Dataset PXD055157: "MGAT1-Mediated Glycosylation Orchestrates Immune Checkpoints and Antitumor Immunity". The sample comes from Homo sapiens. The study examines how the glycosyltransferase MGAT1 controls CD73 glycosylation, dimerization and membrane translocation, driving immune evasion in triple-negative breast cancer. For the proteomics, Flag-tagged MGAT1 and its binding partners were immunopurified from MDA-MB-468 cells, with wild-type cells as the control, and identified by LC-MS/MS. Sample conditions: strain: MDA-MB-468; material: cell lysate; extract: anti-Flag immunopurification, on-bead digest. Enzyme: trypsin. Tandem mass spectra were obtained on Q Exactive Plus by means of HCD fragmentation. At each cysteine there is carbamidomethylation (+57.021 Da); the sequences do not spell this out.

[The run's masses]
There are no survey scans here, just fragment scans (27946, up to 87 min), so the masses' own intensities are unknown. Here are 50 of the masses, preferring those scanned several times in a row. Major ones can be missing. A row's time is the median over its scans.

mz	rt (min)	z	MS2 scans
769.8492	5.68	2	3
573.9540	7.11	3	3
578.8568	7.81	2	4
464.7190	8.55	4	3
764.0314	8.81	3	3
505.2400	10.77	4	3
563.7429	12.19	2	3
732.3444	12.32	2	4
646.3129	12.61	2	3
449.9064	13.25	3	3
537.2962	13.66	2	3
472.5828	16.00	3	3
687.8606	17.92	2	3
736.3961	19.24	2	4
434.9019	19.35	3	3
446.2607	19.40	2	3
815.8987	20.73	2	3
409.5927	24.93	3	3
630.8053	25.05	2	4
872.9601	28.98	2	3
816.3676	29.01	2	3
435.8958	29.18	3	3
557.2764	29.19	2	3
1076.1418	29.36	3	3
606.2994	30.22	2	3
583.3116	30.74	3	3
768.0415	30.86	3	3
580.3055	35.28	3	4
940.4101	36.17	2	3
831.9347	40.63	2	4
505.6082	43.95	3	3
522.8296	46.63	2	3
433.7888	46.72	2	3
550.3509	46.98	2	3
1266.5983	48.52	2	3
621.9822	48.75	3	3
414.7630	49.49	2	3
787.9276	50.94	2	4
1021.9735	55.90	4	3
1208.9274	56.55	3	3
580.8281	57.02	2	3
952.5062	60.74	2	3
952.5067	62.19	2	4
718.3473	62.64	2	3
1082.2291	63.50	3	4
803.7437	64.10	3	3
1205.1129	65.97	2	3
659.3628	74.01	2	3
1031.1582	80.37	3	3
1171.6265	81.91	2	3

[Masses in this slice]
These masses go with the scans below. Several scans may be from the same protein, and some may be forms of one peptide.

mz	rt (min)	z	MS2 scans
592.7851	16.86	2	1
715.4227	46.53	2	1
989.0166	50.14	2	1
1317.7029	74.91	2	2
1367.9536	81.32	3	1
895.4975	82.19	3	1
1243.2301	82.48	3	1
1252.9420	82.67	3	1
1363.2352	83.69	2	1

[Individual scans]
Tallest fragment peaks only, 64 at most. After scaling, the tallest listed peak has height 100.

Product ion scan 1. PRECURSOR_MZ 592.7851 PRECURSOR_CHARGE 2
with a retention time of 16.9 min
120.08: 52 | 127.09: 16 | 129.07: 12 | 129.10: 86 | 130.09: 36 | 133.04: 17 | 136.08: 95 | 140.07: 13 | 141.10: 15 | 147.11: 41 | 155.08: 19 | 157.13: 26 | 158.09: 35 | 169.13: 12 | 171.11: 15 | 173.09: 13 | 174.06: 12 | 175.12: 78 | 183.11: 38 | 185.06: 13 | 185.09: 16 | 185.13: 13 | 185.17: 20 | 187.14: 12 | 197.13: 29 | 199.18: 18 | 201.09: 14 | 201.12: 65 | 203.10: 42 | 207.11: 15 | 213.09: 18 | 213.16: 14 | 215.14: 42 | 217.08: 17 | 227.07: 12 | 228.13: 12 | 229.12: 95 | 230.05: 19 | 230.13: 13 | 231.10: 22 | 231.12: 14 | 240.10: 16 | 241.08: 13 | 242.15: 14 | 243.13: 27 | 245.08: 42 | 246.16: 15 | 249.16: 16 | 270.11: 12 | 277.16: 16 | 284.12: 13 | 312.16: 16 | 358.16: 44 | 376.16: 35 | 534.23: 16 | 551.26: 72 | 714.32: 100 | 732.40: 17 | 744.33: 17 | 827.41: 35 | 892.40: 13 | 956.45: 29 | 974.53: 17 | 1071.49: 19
Plausible peptides:
- LDELYGTW(diox)R: 90%
Protein: Large ribosomal subunit protein uL4 (RPL4, P36578)
Peaks accounted for: 136.08 [immonium Y], 158.09 [y1-NH3], 175.12 [y1], 201.12 [a2], 215.14 [int. EL-CO], 217.08 [int. DE-CO], 227.07 [int. DE-H2O], 229.12 [b2], 243.13 [int. EL], 245.08 [int. DE], 249.16 [int. LY-CO], 277.16 [int. LY], 358.16 [b3], 376.16 [y2-NH3], 534.23 [y4-NH3], 551.26 [y4], 714.32 [y5], 827.41 [y6], 956.45 [y7], 1071.49 [y8]

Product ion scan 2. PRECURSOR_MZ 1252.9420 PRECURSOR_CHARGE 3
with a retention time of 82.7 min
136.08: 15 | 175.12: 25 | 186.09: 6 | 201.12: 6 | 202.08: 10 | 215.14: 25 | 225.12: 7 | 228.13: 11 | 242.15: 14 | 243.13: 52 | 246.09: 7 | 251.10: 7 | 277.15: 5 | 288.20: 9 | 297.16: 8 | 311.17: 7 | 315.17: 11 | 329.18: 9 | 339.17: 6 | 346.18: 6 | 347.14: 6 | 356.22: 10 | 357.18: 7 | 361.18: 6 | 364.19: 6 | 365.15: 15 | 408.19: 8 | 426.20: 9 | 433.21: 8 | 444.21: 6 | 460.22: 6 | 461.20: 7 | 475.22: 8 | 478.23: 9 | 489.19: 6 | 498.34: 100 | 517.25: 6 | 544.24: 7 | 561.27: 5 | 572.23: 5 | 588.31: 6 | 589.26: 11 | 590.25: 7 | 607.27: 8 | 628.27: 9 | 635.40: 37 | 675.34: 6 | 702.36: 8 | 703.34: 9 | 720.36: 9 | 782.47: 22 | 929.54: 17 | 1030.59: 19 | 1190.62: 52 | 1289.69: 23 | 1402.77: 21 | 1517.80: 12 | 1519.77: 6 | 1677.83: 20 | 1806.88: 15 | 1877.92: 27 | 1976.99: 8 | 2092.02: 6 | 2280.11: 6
Plausible peptides:
- IELNSYLQSLMNASTDVAECDLVCTFFHPLLR: 99%
Protein: Phosphatidylinositol 4-phosphate 3-kinase C2 domain-containing subunit alpha (PIK3C2A, O00443)
Peaks accounted for: 136.08 [immonium Y], 175.12 [y1], 186.09 [int. NA], 201.12 [int. SL], 202.08 [int. NS], 215.14 [a2], 225.12 [b2-H2O], 228.13 [int. LN], 242.15 [int. LQ], 243.13 [b2], 246.09 [int. MN], 251.10 [int. SY], 277.15 [int. YL], 288.20 [y2], 297.16 [int. LNS-H2O], 315.17 [int. LNS], 329.18 [int. LQS], 339.17 [int. ELN-H2O], 346.18 [int. SYL-H2O], 347.14 [int. NSY-H2O], 356.22 [b3], 357.18 [int. ELN], 364.19 [int. SYL], 365.15 [int. NSY], 444.21 [int. ELNS], 460.22 [int. QSLM], 478.23 [int. LNSY], 498.34 [y4], 635.40 [y5], 702.36 [b6-H2O], 703.34 [b6-NH3], 720.36 [b6], 782.47 [y6], 929.54 [y7], 1030.59 [y8], 1190.62 [y9], 1289.69 [y10], 1402.77 [y11], 1517.80 [y12], 1677.83 [y13], 1806.88 [y14], 1877.92 [y15], 1976.99 [y16], 2092.02 [y17], 2280.11 [y19]

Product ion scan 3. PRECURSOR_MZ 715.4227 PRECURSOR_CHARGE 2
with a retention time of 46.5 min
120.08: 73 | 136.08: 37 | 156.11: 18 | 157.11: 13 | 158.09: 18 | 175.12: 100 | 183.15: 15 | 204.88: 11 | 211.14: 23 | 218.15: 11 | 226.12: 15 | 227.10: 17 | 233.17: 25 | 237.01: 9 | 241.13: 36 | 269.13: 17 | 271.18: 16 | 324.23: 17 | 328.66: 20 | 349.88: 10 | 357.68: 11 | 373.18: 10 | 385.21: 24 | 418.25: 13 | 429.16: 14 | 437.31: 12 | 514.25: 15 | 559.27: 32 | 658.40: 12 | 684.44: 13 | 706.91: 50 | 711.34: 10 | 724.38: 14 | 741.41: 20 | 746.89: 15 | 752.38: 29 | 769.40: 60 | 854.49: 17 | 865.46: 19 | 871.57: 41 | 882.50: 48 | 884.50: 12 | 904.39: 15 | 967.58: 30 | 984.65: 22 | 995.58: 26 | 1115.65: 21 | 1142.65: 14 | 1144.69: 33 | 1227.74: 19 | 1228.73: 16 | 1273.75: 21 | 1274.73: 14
Plausible peptides:
- RECLPLIIFLR: 99%
Protein: Small ribosomal subunit protein eS4, X isoform (RPS4X, P62701)
Peaks accounted for: 120.08 [immonium F], 157.11 [y1-H2O], 158.09 [y1-NH3], 175.12 [y1], 183.15 [int. LP-CO], 211.14 [int. LP], 269.13 [b2-NH3], 271.18 [y2-NH3], 324.23 [int. LPL], 328.66 [b5^2+], 385.21 [b6^2+], 418.25 [y3-NH3], 429.16 [b3-NH3], 437.31 [int. LPLI], 559.27 [b4], 706.91 [precursor-NH3^2+], 741.41 [a6], 752.38 [b6-NH3], 769.40 [b6], 854.49 [a7], 865.46 [b7-NH3], 871.57 [y7], 882.50 [b7], 967.58 [a8], 984.65 [y8], 995.58 [b8], 1142.65 [b9], 1144.69 [y9], 1273.75 [y10]

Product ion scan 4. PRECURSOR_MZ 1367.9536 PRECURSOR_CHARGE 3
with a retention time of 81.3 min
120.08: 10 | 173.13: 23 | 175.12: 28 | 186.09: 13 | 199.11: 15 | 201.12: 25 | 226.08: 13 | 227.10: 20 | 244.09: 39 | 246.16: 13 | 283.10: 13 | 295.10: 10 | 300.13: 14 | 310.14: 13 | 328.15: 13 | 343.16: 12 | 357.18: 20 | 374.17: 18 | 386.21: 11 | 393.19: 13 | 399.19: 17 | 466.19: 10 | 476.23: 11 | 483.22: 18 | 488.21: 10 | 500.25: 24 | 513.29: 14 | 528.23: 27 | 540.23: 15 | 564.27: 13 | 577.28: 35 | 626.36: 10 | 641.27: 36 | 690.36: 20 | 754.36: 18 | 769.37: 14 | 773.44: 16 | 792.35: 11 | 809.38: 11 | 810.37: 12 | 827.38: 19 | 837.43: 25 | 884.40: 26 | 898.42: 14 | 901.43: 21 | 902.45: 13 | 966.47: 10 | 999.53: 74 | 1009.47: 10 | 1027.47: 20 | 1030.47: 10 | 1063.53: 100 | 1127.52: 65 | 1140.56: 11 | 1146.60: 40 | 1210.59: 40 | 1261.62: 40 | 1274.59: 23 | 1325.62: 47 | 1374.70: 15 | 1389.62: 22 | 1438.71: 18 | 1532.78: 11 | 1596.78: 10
Plausible peptides:
- SLGQNPTEAELQDMINEVDADGNGTIDFPEFLTM(ox)M(ox)AR: 99%
Protein: Calmodulin-1 (CALM1, P0DP23)
Peaks accounted for: 120.08 [immonium F], 173.13 [a2], 175.12 [y1], 201.12 [b2], 244.09 [int. ADG], 246.16 [y2], 300.13 [int. GQN], 310.14 [int. PTE-H2O], 328.15 [int. PTE], 343.16 [int. NEV], 357.18 [int. LQD], 374.17 [int. FPE], 386.21 [b4], 393.19 [y3], 399.19 [int. PTEA], 476.23 [y4-CH4SO], 483.22 [b5-NH3], 488.21 [int. LQDM], 500.25 [b5], 528.23 [int. PTEAE], 540.23 [y4], 564.27 [y9^2+], 577.28 [y5-CH4SO], 641.27 [y5], 690.36 [y6-CH4SO], 754.36 [y6], 809.38 [b8-H2O], 810.37 [b8-NH3], 827.38 [b8], 837.43 [y7-CH4SO], 884.40 [y7-NH3], 898.42 [b9], 901.43 [y7], 966.47 [y8-CH4SO], 1009.47 [y18^2+], 1027.47 [b10], 1030.47 [y8], 1063.53 [y9-CH4SO], 1127.52 [y9], 1140.56 [b11], 1210.59 [y10-CH4SO], 1274.59 [y10], 1325.62 [y11-CH4SO], 1389.62 [y11], 1438.71 [y12-CH4SO], 1596.78 [y14-CH4SO]

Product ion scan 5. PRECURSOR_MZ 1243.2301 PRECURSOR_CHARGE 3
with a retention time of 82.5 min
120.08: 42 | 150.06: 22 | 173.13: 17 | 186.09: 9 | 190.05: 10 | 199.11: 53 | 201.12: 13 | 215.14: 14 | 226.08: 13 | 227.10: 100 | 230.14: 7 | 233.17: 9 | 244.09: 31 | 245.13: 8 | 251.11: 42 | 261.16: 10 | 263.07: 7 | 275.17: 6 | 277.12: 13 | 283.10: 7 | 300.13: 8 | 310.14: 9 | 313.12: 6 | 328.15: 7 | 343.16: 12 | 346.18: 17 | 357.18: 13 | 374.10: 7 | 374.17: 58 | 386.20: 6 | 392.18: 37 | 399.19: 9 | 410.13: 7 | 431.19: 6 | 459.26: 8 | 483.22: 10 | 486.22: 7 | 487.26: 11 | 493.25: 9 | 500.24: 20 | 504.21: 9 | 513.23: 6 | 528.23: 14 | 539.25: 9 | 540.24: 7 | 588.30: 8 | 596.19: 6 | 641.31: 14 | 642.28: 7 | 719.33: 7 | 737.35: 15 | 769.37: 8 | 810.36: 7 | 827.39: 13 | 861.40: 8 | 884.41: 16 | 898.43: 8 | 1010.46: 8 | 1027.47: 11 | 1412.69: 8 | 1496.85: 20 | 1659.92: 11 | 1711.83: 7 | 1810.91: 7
Relative to scan 4, the neutral mass is about 374.17 Da lighter. Recurring here: that scan's b2, b4, b5, b8, b9 and b10.
Plausible peptides:
- SLGQNPTEAELQDM(ox)INEVDADGNGTIDFPEFLTM: 90%
Protein: Calmodulin-1 (CALM1, P0DP23)
Peaks accounted for: 120.08 [immonium F], 150.06 [y1], 173.13 [a2], 201.12 [b2], 244.09 [int. ADG], 251.11 [y2], 300.13 [int. GQN], 310.14 [int. PTE-H2O], 328.15 [int. PTE], 343.16 [int. NEV], 346.18 [y3-H2O], 357.18 [int. LQD], 374.17 [int. FPE], 386.20 [b4], 399.19 [int. PTEA], 483.22 [b5-NH3], 486.22 [int. ELQD], 487.26 [int. PEFL], 493.25 [y4-H2O], 500.24 [b5], 504.21 [int. LQDM(ox)], 528.23 [int. PTEAE], 588.30 [int. PEFLT], 641.31 [int. PTEAEL], 737.35 [y6], 810.36 [b8-NH3], 827.39 [b8], 898.43 [b9], 1027.47 [b10]

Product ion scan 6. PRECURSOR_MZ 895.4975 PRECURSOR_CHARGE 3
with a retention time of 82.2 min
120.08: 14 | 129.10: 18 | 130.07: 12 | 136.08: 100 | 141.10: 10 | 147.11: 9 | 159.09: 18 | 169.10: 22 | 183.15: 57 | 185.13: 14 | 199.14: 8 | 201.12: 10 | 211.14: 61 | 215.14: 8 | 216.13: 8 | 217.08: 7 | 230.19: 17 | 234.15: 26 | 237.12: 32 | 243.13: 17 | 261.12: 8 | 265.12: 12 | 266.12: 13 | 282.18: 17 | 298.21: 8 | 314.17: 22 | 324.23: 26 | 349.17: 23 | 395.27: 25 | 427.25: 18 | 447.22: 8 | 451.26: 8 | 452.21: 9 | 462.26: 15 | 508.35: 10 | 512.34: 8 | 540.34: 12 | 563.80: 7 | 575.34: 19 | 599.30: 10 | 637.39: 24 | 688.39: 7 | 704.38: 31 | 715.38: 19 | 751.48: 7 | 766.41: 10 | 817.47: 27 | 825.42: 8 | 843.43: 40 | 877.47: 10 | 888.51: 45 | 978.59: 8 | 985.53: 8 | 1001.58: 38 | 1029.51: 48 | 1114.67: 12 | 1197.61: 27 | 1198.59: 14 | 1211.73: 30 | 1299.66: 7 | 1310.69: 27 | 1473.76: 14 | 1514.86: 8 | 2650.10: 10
Plausible peptides:
- TYSLLHQWPALYPLIALELLDSK: 99%
Protein: Phosphatidylinositol 4-phosphate 3-kinase C2 domain-containing subunit alpha (PIK3C2A, O00443)
Peaks accounted for: 129.10 [y1-H2O], 136.08 [immonium Y], 141.10 [int. PA-CO], 147.11 [y1], 159.09 [immonium W], 169.10 [int. PA], 183.15 [int. PL-CO], 185.13 [int. AL], 201.12 [int. SL], 211.14 [int. PL], 215.14 [int. LE-CO], 216.13 [y2-H2O], 234.15 [y2], 237.12 [a2], 243.13 [int. LE], 261.12 [int. YP], 265.12 [b2], 266.12 [int. HQ], 282.18 [int. PAL], 298.21 [int. LIA], 314.17 [int. ALE], 324.23 [int. PLI], 349.17 [y3], 395.27 [int. PLIA], 427.25 [int. IALE], 447.22 [b4-H2O], 452.21 [int. HQW], 462.26 [y4], 508.35 [int. PLIAL], 563.80 [b9^2+], 575.34 [y5], 599.30 [b10^2+], 637.39 [int. PLIALE], 704.38 [y6], 715.38 [b6], 817.47 [y7], 825.42 [b7-H2O], 843.43 [b7], 888.51 [y8], 1001.58 [y9], 1029.51 [b8], 1114.67 [y10], 1197.61 [b10], 1211.73 [y11], 1310.69 [b11], 1473.76 [b12]

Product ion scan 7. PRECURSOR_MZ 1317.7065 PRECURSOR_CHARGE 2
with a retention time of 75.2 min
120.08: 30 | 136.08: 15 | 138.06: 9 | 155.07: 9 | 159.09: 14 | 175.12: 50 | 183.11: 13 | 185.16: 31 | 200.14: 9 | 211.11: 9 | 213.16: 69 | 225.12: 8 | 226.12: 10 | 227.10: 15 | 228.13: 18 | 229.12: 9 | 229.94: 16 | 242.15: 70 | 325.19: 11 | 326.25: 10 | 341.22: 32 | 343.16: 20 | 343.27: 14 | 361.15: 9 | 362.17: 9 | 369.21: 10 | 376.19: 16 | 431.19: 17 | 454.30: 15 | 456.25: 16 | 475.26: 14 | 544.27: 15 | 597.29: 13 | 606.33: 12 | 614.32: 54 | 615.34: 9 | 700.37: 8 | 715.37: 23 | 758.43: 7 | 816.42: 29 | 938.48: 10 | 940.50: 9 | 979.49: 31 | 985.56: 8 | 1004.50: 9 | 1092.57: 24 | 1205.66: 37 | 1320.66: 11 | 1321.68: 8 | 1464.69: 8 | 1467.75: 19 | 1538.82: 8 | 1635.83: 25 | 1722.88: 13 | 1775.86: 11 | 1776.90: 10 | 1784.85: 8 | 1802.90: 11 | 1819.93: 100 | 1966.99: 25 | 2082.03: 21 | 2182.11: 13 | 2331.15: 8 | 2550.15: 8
Plausible peptides:
- IVLQVDFPSPAFDIIYTTPQVDR: 90%
Protein: Phosphatidylinositol 4-phosphate 3-kinase C2 domain-containing subunit alpha (PIK3C2A, O00443)
Peaks accounted for: 120.08 [immonium F], 136.08 [immonium Y], 175.12 [y1], 185.16 [a2], 200.14 [int. QV-CO], 213.16 [b2], 226.12 [int. PQ], 228.13 [int. QV], 229.12 [int. DI], 242.15 [int. LQ], 325.19 [int. PQV], 326.25 [b3], 341.22 [int. VLQ], 343.16 [int. QVD], 362.17 [int. VDF], 376.19 [int. FDI], 431.19 [int. PAFD], 454.30 [b4], 456.25 [int. LQVD], 597.29 [y5-NH3], 614.32 [y5], 715.37 [y6], 816.42 [y7], 979.49 [y8], 1092.57 [y9], 1205.66 [y10], 1467.75 [y12], 1635.83 [y14], 1722.88 [y15], 1802.90 [y16-NH3], 1819.93 [y16], 1966.99 [y17], 2082.03 [y18]

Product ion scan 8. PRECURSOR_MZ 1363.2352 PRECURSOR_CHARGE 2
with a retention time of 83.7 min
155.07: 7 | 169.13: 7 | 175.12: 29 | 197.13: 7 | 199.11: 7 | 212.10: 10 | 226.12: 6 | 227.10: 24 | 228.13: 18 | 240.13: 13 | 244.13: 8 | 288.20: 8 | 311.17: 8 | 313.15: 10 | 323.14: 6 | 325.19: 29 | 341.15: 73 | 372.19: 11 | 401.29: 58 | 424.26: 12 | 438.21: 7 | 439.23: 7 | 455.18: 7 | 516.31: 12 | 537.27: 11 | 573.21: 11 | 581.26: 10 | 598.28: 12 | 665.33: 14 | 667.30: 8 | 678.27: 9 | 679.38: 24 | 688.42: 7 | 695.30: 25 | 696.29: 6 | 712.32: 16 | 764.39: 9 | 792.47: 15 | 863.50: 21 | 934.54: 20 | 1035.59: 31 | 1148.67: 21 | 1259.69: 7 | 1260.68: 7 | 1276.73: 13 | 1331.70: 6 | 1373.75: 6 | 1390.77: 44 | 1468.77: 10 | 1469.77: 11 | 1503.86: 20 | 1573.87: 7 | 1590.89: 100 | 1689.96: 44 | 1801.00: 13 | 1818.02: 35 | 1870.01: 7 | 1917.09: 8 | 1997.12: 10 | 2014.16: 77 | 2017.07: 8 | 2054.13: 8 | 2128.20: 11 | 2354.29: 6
Plausible peptides:
- GSLNPENPVQVSINQLTAAIYDLLR: 99%
Protein: Phosphatidylinositol 4-phosphate 3-kinase C2 domain-containing subunit alpha (PIK3C2A, O00443)
Peaks accounted for: 169.13 [int. PV-CO], 175.12 [y1], 197.13 [int. PV], 199.11 [int. PE-CO], 212.10 [int. NP], 226.12 [int. TAA-H2O], 227.10 [int. PE], 228.13 [int. LN], 240.13 [b3-H2O], 244.13 [int. TAA], 288.20 [y2], 311.17 [int. NPV], 323.14 [int. NPE-H2O], 325.19 [int. LNP], 341.15 [int. NPE], 372.19 [b4], 401.29 [y3], 424.26 [int. PVQV], 439.23 [int. NPVQ], 516.31 [y4], 537.27 [int. PENPV], 581.26 [b6-NH3], 598.28 [b6], 665.33 [int. PENPVQ], 679.38 [y5], 695.30 [b7-NH3], 712.32 [b7], 792.47 [y6], 863.50 [y7], 934.54 [y8], 1035.59 [y9], 1148.67 [y10], 1276.73 [y11], 1373.75 [y12-NH3], 1390.77 [y12], 1503.86 [y13], 1573.87 [y14-NH3], 1590.89 [y14], 1689.96 [y15], 1801.00 [y16-NH3], 1818.02 [y16], 1917.09 [y17], 1997.12 [y18-NH3], 2014.16 [y18], 2128.20 [y19], 2354.29 [y21]

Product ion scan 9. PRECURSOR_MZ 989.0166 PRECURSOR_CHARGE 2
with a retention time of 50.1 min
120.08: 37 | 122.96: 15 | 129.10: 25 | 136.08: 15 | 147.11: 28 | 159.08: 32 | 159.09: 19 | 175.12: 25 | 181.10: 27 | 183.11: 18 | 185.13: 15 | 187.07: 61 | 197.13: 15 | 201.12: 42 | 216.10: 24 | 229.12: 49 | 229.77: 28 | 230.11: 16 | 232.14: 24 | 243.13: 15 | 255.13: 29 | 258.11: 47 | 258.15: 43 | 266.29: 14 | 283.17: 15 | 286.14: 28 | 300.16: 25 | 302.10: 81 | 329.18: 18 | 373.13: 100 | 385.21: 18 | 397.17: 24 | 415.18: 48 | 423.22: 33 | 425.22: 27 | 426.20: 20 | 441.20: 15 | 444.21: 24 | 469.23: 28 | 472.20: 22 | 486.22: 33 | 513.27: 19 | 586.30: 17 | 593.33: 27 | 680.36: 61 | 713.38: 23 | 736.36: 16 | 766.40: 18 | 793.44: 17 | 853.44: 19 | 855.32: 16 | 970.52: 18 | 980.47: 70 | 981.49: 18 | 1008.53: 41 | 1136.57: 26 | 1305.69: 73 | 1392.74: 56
Plausible peptides:
- LDADAVSPTVSQLSAVFEK: 99%
Protein: Neurabin-2 (PPP1R9B, Q96SB3)
Peaks accounted for: 120.08 [immonium F], 129.10 [y1-H2O], 147.11 [y1], 201.12 [a2], 229.12 [b2], 258.11 [int. ADA], 258.15 [y2-H2O], 286.14 [int. DAV], 300.16 [b3], 302.10 [int. DAD], 329.18 [int. SQL], 373.13 [int. DADA], 385.21 [int. VSPT], 397.17 [b4-H2O], 415.18 [b4], 423.22 [y3], 486.22 [b5], 513.27 [int. PTVSQ], 593.33 [y5], 680.36 [y6], 793.44 [y7], 1008.53 [y9], 1305.69 [y12], 1392.74 [y13]

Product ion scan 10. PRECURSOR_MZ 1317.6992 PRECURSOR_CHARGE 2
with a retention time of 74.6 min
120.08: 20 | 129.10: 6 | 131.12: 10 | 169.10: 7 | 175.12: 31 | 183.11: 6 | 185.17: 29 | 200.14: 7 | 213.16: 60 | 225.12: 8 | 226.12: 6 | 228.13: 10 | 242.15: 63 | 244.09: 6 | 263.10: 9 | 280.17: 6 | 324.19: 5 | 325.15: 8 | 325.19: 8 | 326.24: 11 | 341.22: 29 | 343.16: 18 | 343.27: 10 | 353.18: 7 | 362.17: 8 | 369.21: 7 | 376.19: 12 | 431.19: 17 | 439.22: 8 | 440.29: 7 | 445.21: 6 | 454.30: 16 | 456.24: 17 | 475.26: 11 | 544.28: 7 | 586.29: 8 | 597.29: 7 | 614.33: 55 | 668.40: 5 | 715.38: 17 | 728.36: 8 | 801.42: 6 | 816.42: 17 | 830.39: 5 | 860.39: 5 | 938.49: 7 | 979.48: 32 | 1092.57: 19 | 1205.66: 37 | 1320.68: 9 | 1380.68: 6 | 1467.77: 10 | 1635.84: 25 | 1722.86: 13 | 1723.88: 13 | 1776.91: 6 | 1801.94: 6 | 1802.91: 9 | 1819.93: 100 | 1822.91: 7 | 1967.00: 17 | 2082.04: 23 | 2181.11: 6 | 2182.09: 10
Same precursor as scan 7. Shared peaks include scan 7's y9, y10, y12, y14, y15, y16, y17 and y18.
Plausible peptides:
- IVLQVDFPSPAFDIIYTTPQVDR: 99%
Protein: Phosphatidylinositol 4-phosphate 3-kinase C2 domain-containing subunit alpha (PIK3C2A, O00443)
Peaks accounted for: 120.08 [immonium F], 169.10 [int. PA], 175.12 [y1], 185.17 [a2], 200.14 [int. QV-CO], 213.16 [b2], 226.12 [int. PQ], 228.13 [int. QV], 242.15 [int. LQ], 263.10 [int. DF], 325.19 [int. PQV], 326.24 [b3], 341.22 [int. VLQ], 343.16 [int. QVD], 353.18 [int. PSPA], 362.17 [int. VDF], 376.19 [int. FDI], 431.19 [int. PAFD], 440.29 [int. VLQV], 454.30 [b4], 456.24 [int. LQVD], 544.28 [int. PAFDI], 597.29 [y5-NH3], 614.33 [y5], 668.40 [b6], 715.38 [y6], 816.42 [y7], 979.48 [y8], 1092.57 [y9], 1205.66 [y10], 1320.68 [y11], 1467.77 [y12], 1635.84 [y14], 1722.86 [y15], 1801.94 [b16-NH3], 1802.91 [y16-NH3], 1819.93 [y16], 1967.00 [y17], 2082.04 [y18], 2181.11 [y19]

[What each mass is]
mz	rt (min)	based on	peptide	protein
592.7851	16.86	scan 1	LDELYGTW(diox)R	RPL4
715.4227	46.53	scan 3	RECLPLIIFLR	RPS4X
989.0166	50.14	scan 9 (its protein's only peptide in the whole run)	LDADAVSPTVSQLSAVFEK	PPP1R9B (rests on one peptide)
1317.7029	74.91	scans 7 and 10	IVLQVDFPSPAFDIIYTTPQVDR	PIK3C2A
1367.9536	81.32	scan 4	SLGQNPTEAELQDMINEVDADGNGTIDFPEFLTM(ox)M(ox)AR	CALM1
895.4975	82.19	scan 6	TYSLLHQWPALYPLIALELLDSK	PIK3C2A
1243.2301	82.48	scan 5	SLGQNPTEAELQDM(ox)INEVDADGNGTIDFPEFLTM	CALM1
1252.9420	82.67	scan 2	IELNSYLQSLMNASTDVAECDLVCTFFHPLLR	PIK3C2A
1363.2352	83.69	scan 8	GSLNPENPVQVSINQLTAAIYDLLR	PIK3C2A

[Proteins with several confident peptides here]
- Scans 2, 6, 7, 8 and 10: 4 peptides of Phosphatidylinositol 4-phosphate 3-kinase C2 domain-containing subunit alpha (PIK3C2A, O00443). These scans cover residues 633-657, 834-856, 927-949 and 1505-1536 of its 1686 residues.
- Scans 4 and 5: 2 peptides of Calmodulin-1 (CALM1, P0DP23). These scans cover residues 39-75 of its 149 residues.